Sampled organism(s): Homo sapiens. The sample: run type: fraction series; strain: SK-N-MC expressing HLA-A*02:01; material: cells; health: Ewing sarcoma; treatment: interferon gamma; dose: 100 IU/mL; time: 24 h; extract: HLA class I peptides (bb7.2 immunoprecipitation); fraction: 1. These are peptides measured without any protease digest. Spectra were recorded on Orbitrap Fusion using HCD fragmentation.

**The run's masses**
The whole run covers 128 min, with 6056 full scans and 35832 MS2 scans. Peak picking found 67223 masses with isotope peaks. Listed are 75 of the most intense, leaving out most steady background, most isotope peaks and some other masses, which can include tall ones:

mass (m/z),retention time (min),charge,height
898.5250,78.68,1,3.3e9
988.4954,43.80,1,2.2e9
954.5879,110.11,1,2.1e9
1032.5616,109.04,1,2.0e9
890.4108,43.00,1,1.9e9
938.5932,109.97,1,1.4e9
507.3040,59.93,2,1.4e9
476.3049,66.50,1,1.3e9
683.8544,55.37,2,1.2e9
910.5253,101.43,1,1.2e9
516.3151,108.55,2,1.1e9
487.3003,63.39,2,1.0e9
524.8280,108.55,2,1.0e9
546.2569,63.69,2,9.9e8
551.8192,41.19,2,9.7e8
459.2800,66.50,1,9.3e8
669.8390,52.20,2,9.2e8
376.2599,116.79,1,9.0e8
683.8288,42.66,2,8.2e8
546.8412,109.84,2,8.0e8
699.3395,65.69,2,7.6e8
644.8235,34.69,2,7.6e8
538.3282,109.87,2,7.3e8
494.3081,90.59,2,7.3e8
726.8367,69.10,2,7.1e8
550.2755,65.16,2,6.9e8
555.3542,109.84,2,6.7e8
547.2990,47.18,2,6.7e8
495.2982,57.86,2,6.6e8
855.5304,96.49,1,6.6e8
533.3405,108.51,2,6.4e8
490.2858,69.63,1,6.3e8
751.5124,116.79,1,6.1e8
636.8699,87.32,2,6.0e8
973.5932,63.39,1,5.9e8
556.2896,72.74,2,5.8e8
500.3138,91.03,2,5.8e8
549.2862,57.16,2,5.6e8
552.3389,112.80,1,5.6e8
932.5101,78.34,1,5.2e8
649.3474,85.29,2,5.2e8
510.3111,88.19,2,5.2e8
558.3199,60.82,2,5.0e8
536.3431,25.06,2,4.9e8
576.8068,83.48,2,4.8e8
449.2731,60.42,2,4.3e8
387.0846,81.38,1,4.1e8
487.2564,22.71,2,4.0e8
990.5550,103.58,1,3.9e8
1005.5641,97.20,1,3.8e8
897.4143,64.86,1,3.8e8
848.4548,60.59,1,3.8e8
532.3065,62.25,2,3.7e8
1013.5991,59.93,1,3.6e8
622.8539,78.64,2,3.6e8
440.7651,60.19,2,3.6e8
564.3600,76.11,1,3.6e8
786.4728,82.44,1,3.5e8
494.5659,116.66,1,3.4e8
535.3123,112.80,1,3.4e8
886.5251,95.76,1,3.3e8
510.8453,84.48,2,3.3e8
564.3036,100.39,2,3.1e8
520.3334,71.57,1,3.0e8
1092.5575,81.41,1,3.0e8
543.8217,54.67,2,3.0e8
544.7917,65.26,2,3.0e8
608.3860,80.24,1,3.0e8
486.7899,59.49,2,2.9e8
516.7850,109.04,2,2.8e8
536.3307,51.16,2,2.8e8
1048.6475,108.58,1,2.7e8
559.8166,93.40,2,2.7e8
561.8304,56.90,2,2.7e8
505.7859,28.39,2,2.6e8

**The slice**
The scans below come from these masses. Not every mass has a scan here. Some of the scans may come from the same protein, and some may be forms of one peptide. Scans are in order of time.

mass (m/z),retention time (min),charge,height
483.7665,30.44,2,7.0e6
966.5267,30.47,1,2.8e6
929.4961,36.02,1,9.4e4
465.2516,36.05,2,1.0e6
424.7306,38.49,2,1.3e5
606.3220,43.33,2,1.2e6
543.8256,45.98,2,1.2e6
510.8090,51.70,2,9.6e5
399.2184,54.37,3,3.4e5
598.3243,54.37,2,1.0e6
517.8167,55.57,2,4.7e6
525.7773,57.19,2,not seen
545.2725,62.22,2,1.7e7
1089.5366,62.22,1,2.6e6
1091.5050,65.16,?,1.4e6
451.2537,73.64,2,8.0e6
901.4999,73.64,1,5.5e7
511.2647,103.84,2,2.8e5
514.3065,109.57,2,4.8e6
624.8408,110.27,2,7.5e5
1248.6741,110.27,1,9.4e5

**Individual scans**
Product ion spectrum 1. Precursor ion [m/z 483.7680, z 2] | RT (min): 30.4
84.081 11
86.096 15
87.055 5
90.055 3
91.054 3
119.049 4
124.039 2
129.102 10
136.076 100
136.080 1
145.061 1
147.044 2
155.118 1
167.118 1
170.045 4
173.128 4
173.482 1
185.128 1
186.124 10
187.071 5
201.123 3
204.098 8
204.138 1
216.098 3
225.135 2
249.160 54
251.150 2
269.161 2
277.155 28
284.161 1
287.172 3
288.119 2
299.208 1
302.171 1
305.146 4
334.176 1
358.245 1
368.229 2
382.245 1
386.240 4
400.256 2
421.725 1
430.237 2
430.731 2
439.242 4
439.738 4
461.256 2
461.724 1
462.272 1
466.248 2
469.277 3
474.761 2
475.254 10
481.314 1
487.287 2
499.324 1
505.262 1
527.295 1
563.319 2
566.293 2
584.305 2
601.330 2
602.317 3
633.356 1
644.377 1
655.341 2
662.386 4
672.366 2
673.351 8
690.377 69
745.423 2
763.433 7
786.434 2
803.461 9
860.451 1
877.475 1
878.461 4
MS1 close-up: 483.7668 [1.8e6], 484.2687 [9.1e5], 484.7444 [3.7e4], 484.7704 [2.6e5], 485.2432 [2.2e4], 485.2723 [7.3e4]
Peak identities: 84.081 -> imm K-NH3, 86.096 -> imm L/I, 87.055 -> imm N, 90.055 -> y1, 136.076 -> imm Y, 173.128 -> int TV-CO, 186.124 -> int GK, 187.071 -> y2-NH3, 201.123 -> int TV, 204.098 -> y2, 216.098 -> int TN, 249.160 -> a2, 269.161 -> int GKT-H2O, 277.155 -> b2, 284.161 -> int TVT-H2O, 287.172 -> int GKT, 288.119 -> y3-NH3, 299.208 -> int LGK, 302.171 -> int TVT, 305.146 -> y3, 334.176 -> b3, 386.240 -> int GKTV, 400.256 -> int LGKT, 430.237 -> b8-H2O++, 430.731 -> b8-NH3++, 439.242 -> b8++, 462.272 -> b4, 474.761 -> prec-H2O++, 475.254 -> prec-NH3++, 505.262 -> y5, 563.319 -> b5, 633.356 -> y6, 644.377 -> b6-H2O, 662.386 -> b6, 672.366 -> y7-H2O, 673.351 -> y7-NH3, 690.377 -> y7, 745.423 -> b7-H2O, 763.433 -> b7, 786.434 -> y8-NH3, 803.461 -> y8, 860.451 -> b8-NH3, 877.475 -> b8
Best candidate: YLGKTVTNA, probability 99%
From: Heat shock cognate 71 kDa protein (HSPA8, P11142)

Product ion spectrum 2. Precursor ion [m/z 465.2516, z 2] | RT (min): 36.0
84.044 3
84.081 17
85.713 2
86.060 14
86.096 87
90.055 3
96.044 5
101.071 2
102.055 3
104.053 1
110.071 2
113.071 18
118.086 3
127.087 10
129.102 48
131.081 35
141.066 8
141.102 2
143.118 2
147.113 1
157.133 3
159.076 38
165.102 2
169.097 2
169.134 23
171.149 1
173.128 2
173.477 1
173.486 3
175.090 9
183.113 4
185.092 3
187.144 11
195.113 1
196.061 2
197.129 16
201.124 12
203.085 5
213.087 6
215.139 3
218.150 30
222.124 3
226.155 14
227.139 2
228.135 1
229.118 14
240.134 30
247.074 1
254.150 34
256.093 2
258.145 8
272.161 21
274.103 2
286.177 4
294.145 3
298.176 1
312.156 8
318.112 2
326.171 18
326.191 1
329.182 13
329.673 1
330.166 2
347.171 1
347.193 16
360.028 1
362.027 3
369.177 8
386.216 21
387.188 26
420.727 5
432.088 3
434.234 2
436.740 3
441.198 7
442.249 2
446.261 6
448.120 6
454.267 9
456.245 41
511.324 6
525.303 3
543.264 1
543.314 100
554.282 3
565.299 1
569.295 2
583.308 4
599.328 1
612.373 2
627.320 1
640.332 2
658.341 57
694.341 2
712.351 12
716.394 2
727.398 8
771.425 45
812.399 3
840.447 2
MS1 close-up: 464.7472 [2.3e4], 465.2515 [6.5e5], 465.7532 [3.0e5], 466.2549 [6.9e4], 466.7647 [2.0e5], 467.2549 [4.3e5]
Peak identities: 84.044 -> imm E-H2O, 84.081 -> imm K-NH3, 86.096 -> imm L/I, 90.055 -> y1, 102.055 -> imm E, 131.081 -> a2, 141.066 -> b2-H2O, 159.076 -> b2, 169.134 -> int PV-CO, 185.092 -> int DP-CO, 187.144 -> int TL-CO, 197.129 -> int PV, 201.124 -> y2-NH3, 213.087 -> int DP, 215.139 -> int TL, 218.150 -> y2, 229.118 -> int LD, 240.134 -> int EK-H2O, 254.150 -> b3-H2O, 258.145 -> int EK, 272.161 -> b3, 312.156 -> int DPV, 326.171 -> int LDP, 329.182 -> y3-H2O, 329.673 -> y6++, 330.166 -> y3-NH3, 347.193 -> y3, 369.177 -> b4-H2O, 386.216 -> y7++, 387.188 -> b4, 420.727 -> b8++, 436.740 -> y8++, 441.198 -> int DPVE, 446.261 -> y4, 454.267 -> int PVEK, 456.245 -> prec-H2O++, 525.303 -> y5-H2O, 543.314 -> y5, 565.299 -> b6-H2O, 583.308 -> b6, 640.332 -> y6-H2O, 658.341 -> y6, 694.341 -> b7-H2O, 712.351 -> b7, 771.425 -> y7, 840.447 -> b8
Best candidate: GTLDPVEKA, probability 99%
From: Heat shock cognate 71 kDa protein (HSPA8, P11142)

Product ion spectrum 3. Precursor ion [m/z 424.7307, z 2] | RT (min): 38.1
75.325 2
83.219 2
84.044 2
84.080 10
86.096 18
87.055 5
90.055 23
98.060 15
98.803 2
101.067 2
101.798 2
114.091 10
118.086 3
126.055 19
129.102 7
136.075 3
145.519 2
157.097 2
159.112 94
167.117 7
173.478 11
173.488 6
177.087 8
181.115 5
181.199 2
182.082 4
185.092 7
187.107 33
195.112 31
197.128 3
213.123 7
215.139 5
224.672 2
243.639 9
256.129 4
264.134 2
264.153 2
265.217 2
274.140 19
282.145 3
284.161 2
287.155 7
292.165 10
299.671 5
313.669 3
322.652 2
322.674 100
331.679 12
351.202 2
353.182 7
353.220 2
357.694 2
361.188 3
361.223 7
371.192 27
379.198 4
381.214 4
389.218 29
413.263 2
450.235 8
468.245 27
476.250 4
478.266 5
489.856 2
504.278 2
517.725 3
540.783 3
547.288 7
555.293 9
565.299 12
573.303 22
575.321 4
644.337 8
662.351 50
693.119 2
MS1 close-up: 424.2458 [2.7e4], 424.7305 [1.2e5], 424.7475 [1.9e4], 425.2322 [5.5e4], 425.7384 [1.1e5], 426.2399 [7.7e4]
Peak identities: 90.055 -> y1, 157.097 -> int PS-CO, 159.112 -> a2, 167.117 -> int PP-CO, 177.087 -> y2, 185.092 -> int PS, 187.107 -> b2, 195.112 -> int PP, 197.128 -> int VP, 256.129 -> y3-H2O, 264.134 -> int PPS-H2O, 274.140 -> y3, 282.145 -> int PPS, 284.161 -> b3, 292.165 -> int PPP, 353.182 -> y4-H2O, 353.220 -> a4, 371.192 -> y4, 379.198 -> int PPPS, 381.214 -> b4, 389.218 -> int PPPP, 450.235 -> y5-H2O, 468.245 -> y5, 476.250 -> int PPPPS, 478.266 -> b5, 547.288 -> y6-H2O, 565.299 -> y6, 573.303 -> int PPPPPS, 575.321 -> b6, 644.337 -> y7-H2O, 662.351 -> y7
Best candidate: SVPPPPPSA, probability 99%
From: Multiple PDZ domain protein (MPDZ, O75970)

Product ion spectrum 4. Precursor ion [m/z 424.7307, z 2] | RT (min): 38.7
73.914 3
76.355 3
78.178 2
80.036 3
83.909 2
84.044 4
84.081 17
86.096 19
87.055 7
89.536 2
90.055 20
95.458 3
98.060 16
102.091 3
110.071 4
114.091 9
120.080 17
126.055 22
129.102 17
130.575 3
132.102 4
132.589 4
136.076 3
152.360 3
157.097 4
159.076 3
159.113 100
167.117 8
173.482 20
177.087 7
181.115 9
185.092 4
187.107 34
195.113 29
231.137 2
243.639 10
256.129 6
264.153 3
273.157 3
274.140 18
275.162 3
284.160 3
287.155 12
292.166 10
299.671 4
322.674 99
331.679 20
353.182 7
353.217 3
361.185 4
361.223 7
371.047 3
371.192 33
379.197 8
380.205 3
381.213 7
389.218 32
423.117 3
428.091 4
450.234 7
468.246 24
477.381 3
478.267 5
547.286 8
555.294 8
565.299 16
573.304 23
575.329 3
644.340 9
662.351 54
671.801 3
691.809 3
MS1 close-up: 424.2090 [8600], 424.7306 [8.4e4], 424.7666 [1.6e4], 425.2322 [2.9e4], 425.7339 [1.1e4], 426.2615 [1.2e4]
The same precursor as scan 3. The peaks in common include that scan's b5, y1, y2, y3, y4, y5, y6 and y7.
Peak identities: 90.055 -> y1, 157.097 -> int PS-CO, 159.076 -> y2-H2O, 159.113 -> a2, 167.117 -> int PP-CO, 177.087 -> y2, 185.092 -> int PS, 187.107 -> b2, 195.113 -> int PP, 256.129 -> y3-H2O, 274.140 -> y3, 284.160 -> b3, 292.166 -> int PPP, 353.182 -> y4-H2O, 353.217 -> a4, 371.192 -> y4, 379.197 -> int PPPS, 381.213 -> b4, 389.218 -> int PPPP, 450.234 -> y5-H2O, 468.246 -> y5, 478.267 -> b5, 547.286 -> y6-H2O, 565.299 -> y6, 573.304 -> int PPPPPS, 644.340 -> y7-H2O, 662.351 -> y7
Best candidate: SVPPPPPSA, probability 99%
From: Multiple PDZ domain protein (MPDZ, O75970)

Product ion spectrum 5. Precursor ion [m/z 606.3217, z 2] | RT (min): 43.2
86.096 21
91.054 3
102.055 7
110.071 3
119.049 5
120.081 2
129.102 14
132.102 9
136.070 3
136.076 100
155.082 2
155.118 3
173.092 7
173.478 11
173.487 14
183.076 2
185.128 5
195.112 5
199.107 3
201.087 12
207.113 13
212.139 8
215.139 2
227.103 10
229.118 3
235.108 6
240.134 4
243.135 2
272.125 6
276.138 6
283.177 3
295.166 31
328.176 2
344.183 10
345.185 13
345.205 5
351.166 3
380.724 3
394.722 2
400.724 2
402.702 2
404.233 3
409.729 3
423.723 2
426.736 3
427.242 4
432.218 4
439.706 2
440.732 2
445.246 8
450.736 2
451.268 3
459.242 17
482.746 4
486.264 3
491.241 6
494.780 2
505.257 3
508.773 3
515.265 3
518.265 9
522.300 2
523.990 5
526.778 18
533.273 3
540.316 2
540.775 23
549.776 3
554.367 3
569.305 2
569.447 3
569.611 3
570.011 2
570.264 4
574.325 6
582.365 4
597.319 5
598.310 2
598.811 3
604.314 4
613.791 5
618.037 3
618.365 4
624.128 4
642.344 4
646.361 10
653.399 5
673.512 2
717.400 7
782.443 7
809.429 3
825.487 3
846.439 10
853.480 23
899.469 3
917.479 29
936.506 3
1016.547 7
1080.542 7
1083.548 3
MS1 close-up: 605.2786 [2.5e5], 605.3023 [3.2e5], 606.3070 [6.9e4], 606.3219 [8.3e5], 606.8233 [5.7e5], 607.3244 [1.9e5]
Peak identities: 86.096 -> imm L/I, 102.055 -> imm E, 132.102 -> y1, 136.076 -> imm Y, 173.092 -> int AE-CO, 183.076 -> int AE-H2O, 185.128 -> int IA, 201.087 -> int AE, 207.113 -> int AY-CO, 212.139 -> b2-CH4SO, 215.139 -> int EI-CO, 235.108 -> int AY, 243.135 -> int EI, 272.125 -> int AEA, 276.138 -> b2, 295.166 -> y2, 404.233 -> b3, 423.723 -> b7++, 459.242 -> b8++, 515.265 -> b4-H2O, 518.265 -> int M(+15.99)KEI, 533.273 -> b4, 540.775 -> b9++, 574.325 -> prec-CH4SO++, 582.365 -> b5-CH4SO, 597.319 -> prec-H2O++, 618.365 -> a5, 646.361 -> b5, 653.399 -> b6-CH4SO, 717.400 -> b6, 782.443 -> b7-CH4SO, 846.439 -> b7, 853.480 -> b8-CH4SO, 899.469 -> b8-H2O, 917.479 -> b8, 936.506 -> y8, 1016.547 -> b9-CH4SO, 1080.542 -> b9, 1083.548 -> y9
Best candidate: KM(+15.99)KEIAEAYL, probability 99%
From: Heat shock cognate 71 kDa protein (HSPA8, P11142) (or a close relative)

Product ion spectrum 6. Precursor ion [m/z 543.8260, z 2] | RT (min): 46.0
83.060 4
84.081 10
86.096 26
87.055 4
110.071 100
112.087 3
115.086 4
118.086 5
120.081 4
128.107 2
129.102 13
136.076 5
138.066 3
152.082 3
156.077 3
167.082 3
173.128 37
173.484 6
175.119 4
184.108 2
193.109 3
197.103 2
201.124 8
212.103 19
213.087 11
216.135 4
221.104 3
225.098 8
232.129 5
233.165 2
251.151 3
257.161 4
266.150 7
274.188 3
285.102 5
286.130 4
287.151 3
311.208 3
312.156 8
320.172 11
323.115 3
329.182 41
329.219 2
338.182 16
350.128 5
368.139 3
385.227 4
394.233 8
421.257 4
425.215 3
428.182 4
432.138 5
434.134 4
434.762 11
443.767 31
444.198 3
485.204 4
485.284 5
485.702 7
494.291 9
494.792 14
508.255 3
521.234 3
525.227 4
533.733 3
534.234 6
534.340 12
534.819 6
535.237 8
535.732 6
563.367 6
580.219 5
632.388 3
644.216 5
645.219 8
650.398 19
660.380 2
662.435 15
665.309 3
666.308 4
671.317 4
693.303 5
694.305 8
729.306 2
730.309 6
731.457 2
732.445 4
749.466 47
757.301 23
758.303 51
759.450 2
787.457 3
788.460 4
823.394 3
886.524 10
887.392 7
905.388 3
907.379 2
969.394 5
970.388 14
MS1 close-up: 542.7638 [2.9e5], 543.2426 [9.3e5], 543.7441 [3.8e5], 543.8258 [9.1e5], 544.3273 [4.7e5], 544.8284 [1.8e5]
Peak identities: 84.081 -> imm K-NH3, 86.096 -> imm L/I, 110.071 -> imm H, 112.087 -> imm R-NH3, 118.086 -> y1, 120.081 -> imm F, 173.128 -> a2, 197.103 -> int HS-CO, 201.124 -> b2, 216.135 -> int SK, 225.098 -> int HS, 251.151 -> int LH, 257.161 -> y2-NH3, 274.188 -> y2, 311.208 -> int SKL-H2O, 320.172 -> b3-H2O, 329.219 -> int SKL, 338.182 -> b3, 421.257 -> y3, 425.215 -> b4, 434.762 -> y7-H2O++, 443.767 -> y7++, 485.284 -> b8++, 534.340 -> y4, 534.819 -> prec-H2O++, 662.435 -> y5, 731.457 -> y6-H2O, 732.445 -> y6-NH3, 749.466 -> y6, 886.524 -> y7
Best candidate: SLHSKLFRV, probability 70% or SLHSKFIRV, probability 25%
Different peptides fit this precursor.
From: Atos homolog protein A (ATOSA, Q32MH5), if the peptide is right

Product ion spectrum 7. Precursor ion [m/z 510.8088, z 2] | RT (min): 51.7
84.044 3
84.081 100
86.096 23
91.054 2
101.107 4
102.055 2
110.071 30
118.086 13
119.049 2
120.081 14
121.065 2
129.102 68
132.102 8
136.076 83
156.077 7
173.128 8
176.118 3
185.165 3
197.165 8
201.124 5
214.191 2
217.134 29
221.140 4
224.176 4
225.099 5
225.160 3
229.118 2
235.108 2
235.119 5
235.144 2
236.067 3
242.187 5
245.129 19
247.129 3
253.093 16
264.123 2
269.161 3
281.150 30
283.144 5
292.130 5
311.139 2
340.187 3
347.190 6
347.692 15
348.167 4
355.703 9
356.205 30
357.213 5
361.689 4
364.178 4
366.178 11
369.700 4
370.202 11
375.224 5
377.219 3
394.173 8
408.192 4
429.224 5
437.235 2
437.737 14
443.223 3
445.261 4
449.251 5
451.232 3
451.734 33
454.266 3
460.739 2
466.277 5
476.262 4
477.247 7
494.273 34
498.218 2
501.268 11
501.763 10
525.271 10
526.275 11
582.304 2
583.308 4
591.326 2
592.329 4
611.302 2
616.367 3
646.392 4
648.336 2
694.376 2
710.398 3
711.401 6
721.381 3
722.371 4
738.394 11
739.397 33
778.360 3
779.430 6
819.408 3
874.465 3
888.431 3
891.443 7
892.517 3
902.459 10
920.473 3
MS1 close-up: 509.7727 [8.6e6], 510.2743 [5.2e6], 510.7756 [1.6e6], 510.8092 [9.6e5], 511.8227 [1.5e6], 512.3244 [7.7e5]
Peak identities: 84.081 -> imm K-NH3, 86.096 -> imm L/I, 101.107 -> a1, 132.102 -> y1, 136.076 -> imm Y, 214.191 -> a2, 224.176 -> b2-H2O, 225.160 -> b2-NH3, 229.118 -> y2-H2O, 242.187 -> b2, 247.129 -> y2, 357.213 -> y3-H2O, 375.224 -> y3, 445.261 -> b8++, 616.367 -> y6, 646.392 -> b6, 779.430 -> y7, 892.517 -> y8
Best candidate: KLYAGLKDL, probability 99%
From: Spectrin beta chain, non-erythrocytic 1 (SPTBN1, Q01082)
Likely co-fragmented peptide: KLDHPFYV (2+), giving 118.086 -> y1, 281.150 -> y2, 494.273 -> b4, 525.271 -> y4, 591.326 -> b5, 738.394 -> b6

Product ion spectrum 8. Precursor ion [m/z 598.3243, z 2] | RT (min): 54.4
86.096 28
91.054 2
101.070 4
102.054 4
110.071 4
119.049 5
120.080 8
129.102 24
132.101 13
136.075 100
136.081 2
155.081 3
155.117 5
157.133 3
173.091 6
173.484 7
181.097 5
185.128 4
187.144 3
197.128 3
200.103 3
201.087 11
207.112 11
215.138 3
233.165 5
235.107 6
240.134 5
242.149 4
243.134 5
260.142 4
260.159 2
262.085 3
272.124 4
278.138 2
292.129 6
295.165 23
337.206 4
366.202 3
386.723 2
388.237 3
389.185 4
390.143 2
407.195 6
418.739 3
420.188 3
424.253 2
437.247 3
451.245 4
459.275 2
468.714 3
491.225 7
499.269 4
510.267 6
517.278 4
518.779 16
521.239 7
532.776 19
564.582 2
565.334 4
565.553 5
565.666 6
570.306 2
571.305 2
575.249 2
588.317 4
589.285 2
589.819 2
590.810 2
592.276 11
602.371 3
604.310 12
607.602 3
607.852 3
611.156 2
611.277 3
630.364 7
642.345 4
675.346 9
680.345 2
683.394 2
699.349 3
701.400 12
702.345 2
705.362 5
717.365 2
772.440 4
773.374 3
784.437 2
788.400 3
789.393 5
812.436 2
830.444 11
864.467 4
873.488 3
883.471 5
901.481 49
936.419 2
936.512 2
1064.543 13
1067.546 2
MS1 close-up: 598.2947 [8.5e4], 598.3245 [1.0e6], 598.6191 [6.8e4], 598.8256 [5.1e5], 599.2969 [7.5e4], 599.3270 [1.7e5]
Against scan 5, the neutral mass is about 15.99 Da lighter. Recurring here: that scan's y1 and y2. Shifted by that mass: scan 5's b2 to 260.142, b3 to 388.237, b4 to 517.278, b5 to 630.364, b6 to 701.400.
Peak identities: 86.096 -> imm L/I, 102.054 -> imm E, 132.101 -> y1, 136.075 -> imm Y, 157.133 -> int IA-CO, 173.091 -> int AE-CO, 185.128 -> int IA, 201.087 -> int AE, 207.112 -> int AY-CO, 215.138 -> int EI-CO, 235.107 -> int AY, 243.134 -> int EI, 260.142 -> b2, 272.124 -> int AEA, 295.165 -> y2, 366.202 -> y3, 388.237 -> b3, 389.185 -> int MKE, 451.245 -> b8++, 499.269 -> b4-H2O, 517.278 -> b4, 532.776 -> b9++, 602.371 -> a5, 630.364 -> b5, 683.394 -> b6-H2O, 701.400 -> b6, 812.436 -> b7-H2O, 830.444 -> b7, 873.488 -> a8, 883.471 -> b8-H2O, 901.481 -> b8, 1064.543 -> b9, 1067.546 -> y9
Best candidate: KMKEIAEAYL, probability 99%
From: Heat shock cognate 71 kDa protein (HSPA8, P11142) (or a close relative)

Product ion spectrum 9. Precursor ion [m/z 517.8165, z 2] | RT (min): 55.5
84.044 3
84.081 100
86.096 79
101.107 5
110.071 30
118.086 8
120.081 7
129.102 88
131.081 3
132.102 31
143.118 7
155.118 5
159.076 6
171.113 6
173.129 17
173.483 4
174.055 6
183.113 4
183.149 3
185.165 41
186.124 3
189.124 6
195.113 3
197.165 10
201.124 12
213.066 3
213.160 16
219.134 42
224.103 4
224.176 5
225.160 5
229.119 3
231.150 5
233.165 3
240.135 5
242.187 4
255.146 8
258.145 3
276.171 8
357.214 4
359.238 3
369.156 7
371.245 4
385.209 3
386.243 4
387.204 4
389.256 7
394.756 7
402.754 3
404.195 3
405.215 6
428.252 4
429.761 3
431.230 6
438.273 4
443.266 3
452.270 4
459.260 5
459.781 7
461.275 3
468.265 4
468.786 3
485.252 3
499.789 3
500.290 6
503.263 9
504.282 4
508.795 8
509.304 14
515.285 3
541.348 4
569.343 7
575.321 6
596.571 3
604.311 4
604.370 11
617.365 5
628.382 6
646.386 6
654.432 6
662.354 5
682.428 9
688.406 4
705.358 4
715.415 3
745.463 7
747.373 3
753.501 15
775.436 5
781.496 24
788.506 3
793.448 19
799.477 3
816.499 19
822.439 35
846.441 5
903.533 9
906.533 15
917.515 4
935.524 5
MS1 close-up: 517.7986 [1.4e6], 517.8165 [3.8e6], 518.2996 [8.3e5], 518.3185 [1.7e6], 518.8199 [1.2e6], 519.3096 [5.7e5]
Peak identities: 84.044 -> imm E-H2O, 84.081 -> imm K-NH3, 86.096 -> imm L/I, 101.107 -> a1, 120.081 -> imm F, 132.102 -> y1, 201.124 -> y2-H2O, 219.134 -> y2, 224.176 -> b2-H2O, 225.160 -> b2-NH3, 240.135 -> int VAS-H2O, 242.187 -> b2, 258.145 -> int VAS, 357.214 -> int KEV, 371.245 -> b3-H2O, 387.204 -> int FKE-H2O, 389.256 -> b3, 405.215 -> int FKE, 428.252 -> int KEVA, 443.266 -> b8-H2O++, 452.270 -> b8++, 504.282 -> int FKEV, 509.304 -> prec-NH3++, 628.382 -> b5-H2O, 745.463 -> b6, 775.436 -> y7-H2O, 788.506 -> a7, 793.448 -> y7, 799.477 -> b7-NH3, 816.499 -> b7, 903.533 -> b8, 906.533 -> y8
Best candidate: KLFKEVASL, probability 99%
From: Kinetochore-associated protein 1 (KNTC1, P50748)

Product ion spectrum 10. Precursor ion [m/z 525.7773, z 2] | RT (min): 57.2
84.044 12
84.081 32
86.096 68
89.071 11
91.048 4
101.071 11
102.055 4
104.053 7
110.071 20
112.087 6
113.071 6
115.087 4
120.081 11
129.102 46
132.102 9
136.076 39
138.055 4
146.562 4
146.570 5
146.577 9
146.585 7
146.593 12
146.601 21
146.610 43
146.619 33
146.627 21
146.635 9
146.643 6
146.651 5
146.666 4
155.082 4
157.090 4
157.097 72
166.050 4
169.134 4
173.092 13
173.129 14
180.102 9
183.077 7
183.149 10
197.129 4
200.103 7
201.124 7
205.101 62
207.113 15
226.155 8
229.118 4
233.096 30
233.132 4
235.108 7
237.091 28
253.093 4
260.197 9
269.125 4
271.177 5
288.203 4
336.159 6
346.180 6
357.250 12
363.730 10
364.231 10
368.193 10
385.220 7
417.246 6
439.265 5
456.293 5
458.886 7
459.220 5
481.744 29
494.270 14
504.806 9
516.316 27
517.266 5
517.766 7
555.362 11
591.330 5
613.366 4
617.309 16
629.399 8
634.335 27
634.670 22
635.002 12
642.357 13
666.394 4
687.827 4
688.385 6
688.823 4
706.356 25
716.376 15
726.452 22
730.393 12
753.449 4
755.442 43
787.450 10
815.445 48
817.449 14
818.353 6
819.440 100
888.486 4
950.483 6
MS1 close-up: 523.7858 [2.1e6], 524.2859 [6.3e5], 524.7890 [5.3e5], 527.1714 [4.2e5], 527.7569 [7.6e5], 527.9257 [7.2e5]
Peak identities: 86.096 -> imm L/I, 89.071 -> y1, 104.053 -> imm M, 112.087 -> imm R-NH3, 205.101 -> a2, 233.096 -> b2, 271.177 -> y3-CH4SO, 346.180 -> b3, 385.220 -> int LDR, 481.744 -> b8++, 517.266 -> prec-NH3++, 517.766 -> prec-NH3++ isotope, 617.309 -> b5, 688.385 -> a6, 716.376 -> b6, 787.450 -> a7, 815.445 -> b7
Best candidate: TMLDRVVM(+15.99)A-(-0.98), probability 40% or something else, probability 60%
From: PH domain leucine-rich repeat-containing protein phosphatase 2 (PHLPP2, Q6ZVD8), if the peptide is right

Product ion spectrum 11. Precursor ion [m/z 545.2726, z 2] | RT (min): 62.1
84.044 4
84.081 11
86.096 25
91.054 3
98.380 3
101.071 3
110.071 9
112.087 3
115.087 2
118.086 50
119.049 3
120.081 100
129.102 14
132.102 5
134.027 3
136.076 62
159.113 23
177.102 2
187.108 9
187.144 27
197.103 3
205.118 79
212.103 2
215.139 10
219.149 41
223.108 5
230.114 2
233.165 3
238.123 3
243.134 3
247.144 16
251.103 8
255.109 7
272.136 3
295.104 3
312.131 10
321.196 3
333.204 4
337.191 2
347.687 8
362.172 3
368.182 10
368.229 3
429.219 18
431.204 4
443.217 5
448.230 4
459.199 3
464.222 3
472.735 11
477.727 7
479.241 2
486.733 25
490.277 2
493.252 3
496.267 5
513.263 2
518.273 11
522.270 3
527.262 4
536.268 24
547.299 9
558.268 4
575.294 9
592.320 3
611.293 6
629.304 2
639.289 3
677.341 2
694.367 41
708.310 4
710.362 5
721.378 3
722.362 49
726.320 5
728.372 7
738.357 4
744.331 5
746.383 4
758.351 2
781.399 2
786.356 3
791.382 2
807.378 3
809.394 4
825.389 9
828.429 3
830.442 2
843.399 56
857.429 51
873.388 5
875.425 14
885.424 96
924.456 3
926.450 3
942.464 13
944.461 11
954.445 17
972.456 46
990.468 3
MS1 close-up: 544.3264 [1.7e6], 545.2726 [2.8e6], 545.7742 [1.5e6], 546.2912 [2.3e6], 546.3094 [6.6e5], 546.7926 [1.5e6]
Peak identities: 112.087 -> imm R-NH3, 118.086 -> y1, 120.081 -> imm F, 136.076 -> imm Y, 187.108 -> y2-H2O, 205.118 -> y2, 219.149 -> a2, 223.108 -> int YS-CO, 247.144 -> b2, 251.103 -> int YS, 272.136 -> int DR, 362.172 -> b3, 368.182 -> y3, 443.217 -> b7++, 477.727 -> b8-H2O++, 486.733 -> b8++, 490.277 -> a4, 518.273 -> b4, 536.268 -> prec-H2O++, 547.299 -> a5, 558.268 -> b5-NH3, 575.294 -> b5, 694.367 -> a6, 710.362 -> y6-H2O, 722.362 -> b6, 728.372 -> y6, 825.389 -> y7-H2O, 843.399 -> y7, 857.429 -> a7, 885.424 -> b7, 924.456 -> y8-H2O, 942.464 -> y8, 944.461 -> a8, 954.445 -> b8-H2O, 972.456 -> b8
Best candidate: FVDRGFYSV, probability 99%
From: Serine/threonine-protein phosphatase 4 catalytic subunit (PPP4C, P60510)

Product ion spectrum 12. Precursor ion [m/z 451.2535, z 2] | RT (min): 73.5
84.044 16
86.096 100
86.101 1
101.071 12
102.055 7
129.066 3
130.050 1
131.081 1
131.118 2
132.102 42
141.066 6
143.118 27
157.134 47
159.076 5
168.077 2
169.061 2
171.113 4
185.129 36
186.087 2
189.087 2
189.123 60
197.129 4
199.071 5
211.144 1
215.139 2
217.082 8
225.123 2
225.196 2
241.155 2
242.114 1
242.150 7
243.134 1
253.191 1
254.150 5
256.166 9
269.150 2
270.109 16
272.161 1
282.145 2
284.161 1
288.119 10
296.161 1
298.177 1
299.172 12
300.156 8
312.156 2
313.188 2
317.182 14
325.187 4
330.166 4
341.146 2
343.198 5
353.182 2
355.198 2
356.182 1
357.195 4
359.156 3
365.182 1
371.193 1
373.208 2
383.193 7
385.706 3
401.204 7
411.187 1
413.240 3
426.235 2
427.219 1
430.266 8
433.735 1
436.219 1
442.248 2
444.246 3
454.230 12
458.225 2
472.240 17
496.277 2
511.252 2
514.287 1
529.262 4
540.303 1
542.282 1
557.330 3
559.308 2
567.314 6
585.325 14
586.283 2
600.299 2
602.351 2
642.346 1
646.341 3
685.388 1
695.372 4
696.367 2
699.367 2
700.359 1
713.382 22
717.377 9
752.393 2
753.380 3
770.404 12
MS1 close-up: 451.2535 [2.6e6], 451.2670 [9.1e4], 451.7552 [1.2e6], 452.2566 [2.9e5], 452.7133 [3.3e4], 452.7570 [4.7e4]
Peak identities: 84.044 -> imm E-H2O, 86.096 -> imm L/I, 101.071 -> imm Q, 102.055 -> imm E, 131.081 -> int AS-CO, 132.102 -> y1, 141.066 -> int AS-H2O, 157.134 -> a2, 159.076 -> int AS, 171.113 -> y2-H2O, 185.129 -> b2, 186.087 -> int QG, 189.087 -> int SE-CO, 189.123 -> y2, 199.071 -> int SE-H2O, 215.139 -> int EI-CO, 217.082 -> int SE, 225.123 -> int EI-H2O, 242.150 -> int IQ, 243.134 -> int EI, 254.150 -> int LAS-H2O, 256.166 -> b3, 270.109 -> int ASE-H2O, 272.161 -> int LAS, 288.119 -> int ASE, 299.172 -> y3-H2O, 300.156 -> y3-NH3, 312.156 -> int SEI-H2O, 317.182 -> y3, 325.187 -> b4-H2O, 330.166 -> int SEI, 343.198 -> b4, 353.182 -> int EIQ-H2O, 371.193 -> int EIQ, 401.204 -> int LASE, 413.240 -> y4-NH3, 430.266 -> y4, 442.248 -> prec-H2O++, 444.246 -> a5, 454.230 -> b5-H2O, 458.225 -> int SEIQ, 472.240 -> b5, 542.282 -> y5-NH3, 557.330 -> a6, 559.308 -> y5, 567.314 -> b6-H2O, 585.325 -> b6, 646.341 -> y6, 685.388 -> a7, 695.372 -> b7-H2O, 699.367 -> y7-H2O, 713.382 -> b7, 717.377 -> y7, 752.393 -> b8-H2O, 753.380 -> b8-NH3, 770.404 -> b8
Best candidate: ALASEIQGL, probability 98%
From: Multiple PDZ domain protein (MPDZ, O75970)

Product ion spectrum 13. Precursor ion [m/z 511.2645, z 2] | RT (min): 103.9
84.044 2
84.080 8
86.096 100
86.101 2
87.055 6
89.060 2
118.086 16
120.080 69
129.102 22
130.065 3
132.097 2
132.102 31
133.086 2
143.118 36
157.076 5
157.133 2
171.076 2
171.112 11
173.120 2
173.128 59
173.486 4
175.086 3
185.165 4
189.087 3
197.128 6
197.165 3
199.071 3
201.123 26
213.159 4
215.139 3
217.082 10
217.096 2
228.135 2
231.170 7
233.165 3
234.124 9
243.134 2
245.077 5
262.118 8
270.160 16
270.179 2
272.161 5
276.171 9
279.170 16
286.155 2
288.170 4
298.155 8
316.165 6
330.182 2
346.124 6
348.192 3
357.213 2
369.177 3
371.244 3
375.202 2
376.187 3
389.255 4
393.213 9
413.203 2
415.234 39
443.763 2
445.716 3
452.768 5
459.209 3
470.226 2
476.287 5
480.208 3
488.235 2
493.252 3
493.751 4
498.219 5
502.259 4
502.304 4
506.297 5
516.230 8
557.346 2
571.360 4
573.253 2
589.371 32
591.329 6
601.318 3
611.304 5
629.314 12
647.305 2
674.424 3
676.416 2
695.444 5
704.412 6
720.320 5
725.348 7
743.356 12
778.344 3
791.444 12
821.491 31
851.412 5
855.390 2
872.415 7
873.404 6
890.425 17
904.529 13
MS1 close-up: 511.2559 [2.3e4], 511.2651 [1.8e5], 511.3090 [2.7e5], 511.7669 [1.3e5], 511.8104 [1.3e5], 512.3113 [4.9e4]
Peak identities: 84.044 -> imm E-H2O, 86.096 -> imm L/I, 87.055 -> imm N, 120.080 -> imm F, 132.102 -> y1, 143.118 -> a2, 171.112 -> b2, 189.087 -> int TD-CO, 197.128 -> int LT-H2O, 199.071 -> int TD-H2O, 215.139 -> int LT, 217.082 -> int TD, 228.135 -> int IN, 234.124 -> int NF-CO, 243.134 -> int EI, 245.077 -> int DE, 262.118 -> int NF, 272.161 -> b3, 279.170 -> y2, 346.124 -> int TDE, 369.177 -> b4-H2O, 375.202 -> y3-H2O, 376.187 -> y3-NH3, 393.213 -> y3, 459.209 -> int LTDE, 488.235 -> a5, 498.219 -> b5-H2O, 502.259 -> prec-H2O++, 506.297 -> y4, 516.230 -> b5, 601.318 -> a6, 611.304 -> b6-H2O, 629.314 -> b6, 725.348 -> b7-H2O, 743.356 -> b7, 851.412 -> y7, 872.415 -> b8-H2O, 873.404 -> b8-NH3, 890.425 -> b8
Best candidate: GLTDEINFL, probability 99%
From: Keratin, type II cytoskeletal 8 (KRT8, P05787) (or a close relative)

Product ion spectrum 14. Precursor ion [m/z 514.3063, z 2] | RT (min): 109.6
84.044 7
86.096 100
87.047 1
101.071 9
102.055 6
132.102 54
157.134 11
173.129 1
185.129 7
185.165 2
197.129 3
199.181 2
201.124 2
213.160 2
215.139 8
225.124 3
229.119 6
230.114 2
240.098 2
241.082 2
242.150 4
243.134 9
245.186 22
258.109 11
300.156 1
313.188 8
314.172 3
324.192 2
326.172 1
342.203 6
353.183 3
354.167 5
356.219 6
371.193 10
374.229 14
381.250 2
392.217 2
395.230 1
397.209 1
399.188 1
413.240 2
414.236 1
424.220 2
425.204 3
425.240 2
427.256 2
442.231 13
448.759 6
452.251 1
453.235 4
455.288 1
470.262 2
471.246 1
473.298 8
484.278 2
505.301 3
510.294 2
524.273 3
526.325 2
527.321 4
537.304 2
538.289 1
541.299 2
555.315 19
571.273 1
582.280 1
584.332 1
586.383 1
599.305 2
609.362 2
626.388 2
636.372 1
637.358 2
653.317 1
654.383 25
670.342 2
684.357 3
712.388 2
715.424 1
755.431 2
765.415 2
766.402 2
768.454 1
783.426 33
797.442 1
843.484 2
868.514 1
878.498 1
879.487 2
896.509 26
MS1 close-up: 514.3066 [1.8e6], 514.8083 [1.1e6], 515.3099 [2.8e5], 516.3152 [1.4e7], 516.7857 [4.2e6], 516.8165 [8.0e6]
Peak identities: 84.044 -> imm E-H2O, 86.096 -> imm L/I, 101.071 -> imm Q, 102.055 -> imm E, 132.102 -> y1, 157.134 -> a2, 185.129 -> b2, 185.165 -> int LV-CO, 201.124 -> int VE-CO, 213.160 -> int LV, 215.139 -> int EL-CO, 225.124 -> int EL-H2O, 229.119 -> int VE, 230.114 -> int QE-CO, 240.098 -> int QE-H2O, 242.150 -> int LQ, 243.134 -> int EL, 245.186 -> y2, 258.109 -> int QE, 313.188 -> b3, 324.192 -> int ELV-H2O, 342.203 -> int ELV, 353.183 -> int LQE-H2O, 356.219 -> y3-H2O, 371.193 -> int LQE, 374.229 -> y3, 414.236 -> a4, 424.220 -> b4-H2O, 425.204 -> b4-NH3, 442.231 -> b4, 455.288 -> y4-H2O, 470.262 -> int QELV, 471.246 -> int ELVE, 473.298 -> y4, 484.278 -> int LQEL, 505.301 -> prec-H2O++, 527.321 -> a5, 537.304 -> b5-H2O, 538.289 -> b5-NH3, 555.315 -> b5, 586.383 -> y5, 626.388 -> a6, 636.372 -> b6-H2O, 637.358 -> b6-NH3, 654.383 -> b6, 715.424 -> y6, 755.431 -> a7, 765.415 -> b7-H2O, 766.402 -> b7-NH3, 783.426 -> b7, 843.484 -> y7, 868.514 -> a8, 878.498 -> b8-H2O, 879.487 -> b8-NH3, 896.509 -> b8
Best candidate: ALQELVELI, probability 99%
From: Polyadenylate-binding protein-interacting protein 1 (PAIP1, Q9H074)

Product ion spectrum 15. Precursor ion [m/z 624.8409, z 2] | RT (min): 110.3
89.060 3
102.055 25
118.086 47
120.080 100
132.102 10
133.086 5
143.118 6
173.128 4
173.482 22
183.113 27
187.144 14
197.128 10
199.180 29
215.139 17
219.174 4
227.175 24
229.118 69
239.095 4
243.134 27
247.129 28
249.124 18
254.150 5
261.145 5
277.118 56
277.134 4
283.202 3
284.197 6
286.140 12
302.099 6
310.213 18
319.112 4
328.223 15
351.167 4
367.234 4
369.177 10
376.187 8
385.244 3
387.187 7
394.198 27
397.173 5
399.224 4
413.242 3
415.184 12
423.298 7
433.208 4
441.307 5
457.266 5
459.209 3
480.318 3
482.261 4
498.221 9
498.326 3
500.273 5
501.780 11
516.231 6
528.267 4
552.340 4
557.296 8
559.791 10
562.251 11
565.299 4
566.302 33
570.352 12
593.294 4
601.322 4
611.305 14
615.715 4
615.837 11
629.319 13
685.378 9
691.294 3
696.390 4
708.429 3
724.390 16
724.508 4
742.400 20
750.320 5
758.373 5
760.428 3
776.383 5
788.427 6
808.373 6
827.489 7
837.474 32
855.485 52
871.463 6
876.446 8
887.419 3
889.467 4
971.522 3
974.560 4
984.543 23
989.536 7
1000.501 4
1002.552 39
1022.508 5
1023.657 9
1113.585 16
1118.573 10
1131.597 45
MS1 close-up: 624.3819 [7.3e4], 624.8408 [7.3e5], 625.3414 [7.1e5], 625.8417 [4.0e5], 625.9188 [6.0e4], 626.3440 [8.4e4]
Peak identities: 102.055 -> imm E, 118.086 -> y1, 120.080 -> imm F, 187.144 -> int LT-CO, 197.128 -> int LT-H2O, 199.180 -> a2, 215.139 -> int LT, 227.175 -> b2, 229.118 -> y2-H2O, 243.134 -> int IE, 247.129 -> y2, 249.124 -> int FE-CO, 277.118 -> int FE, 286.140 -> int DGI, 302.099 -> int EDG, 310.213 -> b3-H2O, 328.223 -> b3, 376.187 -> y3-H2O, 394.198 -> y3, 415.184 -> int IEDG, 423.298 -> b4-H2O, 433.208 -> int DGIF, 441.307 -> b4, 457.266 -> int LTIE, 459.209 -> int TIED, 552.340 -> b5-H2O, 570.352 -> b5, 615.837 -> prec-H2O++, 685.378 -> b6, 724.390 -> b7-H2O, 742.400 -> b7, 808.373 -> y7, 827.489 -> a8, 837.474 -> b8-H2O, 855.485 -> b8, 974.560 -> a9, 984.543 -> b9-H2O, 1002.552 -> b9, 1022.508 -> y9, 1113.585 -> b10-H2O, 1131.597 -> b10
Best candidate: ILTIEDGIFEV, probability 99%
From: Heat shock cognate 71 kDa protein (HSPA8, P11142) (or a close relative)
Likely co-fragmented peptide: LLGELPRLLLL (2+), giving 132.102 -> y1, 284.197 -> b3, 413.242 -> b4, 724.508 -> y6, 1023.657 -> y9

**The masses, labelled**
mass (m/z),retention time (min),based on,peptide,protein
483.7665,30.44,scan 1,YLGKTVTNA,HSPA8
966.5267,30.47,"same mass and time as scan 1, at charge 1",YLGKTVTNA,HSPA8
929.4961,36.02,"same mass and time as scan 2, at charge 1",GTLDPVEKA,HSPA8
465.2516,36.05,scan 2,GTLDPVEKA,HSPA8
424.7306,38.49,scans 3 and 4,SVPPPPPSA,MPDZ
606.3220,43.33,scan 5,KM(+15.99)KEIAEAYL,HSPA8 (or a close relative)
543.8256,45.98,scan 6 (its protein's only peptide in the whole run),SLHSKLFRV (uncertain),"ATOSA, if the peptide is right (rests on one peptide)"
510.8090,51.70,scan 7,KLYAGLKDL,SPTBN1
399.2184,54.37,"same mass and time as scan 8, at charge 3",KMKEIAEAYL,HSPA8 (or a close relative)
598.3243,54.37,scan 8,KMKEIAEAYL,HSPA8 (or a close relative)
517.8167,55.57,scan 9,KLFKEVASL,KNTC1
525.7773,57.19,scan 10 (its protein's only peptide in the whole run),TMLDRVVM(+15.99)A-(-0.98) (only a guess),"PHLPP2, if the peptide is right (rests on one peptide)"
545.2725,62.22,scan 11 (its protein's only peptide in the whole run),FVDRGFYSV,PPP4C (rests on one peptide)
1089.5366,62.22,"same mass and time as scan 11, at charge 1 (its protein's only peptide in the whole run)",FVDRGFYSV,PPP4C (rests on one peptide)
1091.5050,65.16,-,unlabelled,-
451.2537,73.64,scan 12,ALASEIQGL,MPDZ
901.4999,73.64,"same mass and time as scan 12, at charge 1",ALASEIQGL,MPDZ
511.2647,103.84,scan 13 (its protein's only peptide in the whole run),GLTDEINFL,KRT8 (or a close relative) (rests on one peptide)
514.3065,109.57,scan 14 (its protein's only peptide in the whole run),ALQELVELI,PAIP1 (rests on one peptide)
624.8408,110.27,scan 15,ILTIEDGIFEV,HSPA8 (or a close relative)
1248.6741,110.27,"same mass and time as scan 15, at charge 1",ILTIEDGIFEV,HSPA8 (or a close relative)

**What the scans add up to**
- Scans 1, 2, 5, 8 and 15: 4 peptides of Heat shock cognate 71 kDa protein (HSPA8, P11142). These scans cover residues 126-142, 209-219 and 312-320 of its 646 residues. 2 of the peptides could also come from a close relative.
- Scans 3, 4 and 12: 2 peptides of Multiple PDZ domain protein (MPDZ, O75970). These scans cover residues 1296-1304 and 1852-1860 of its 2070 residues.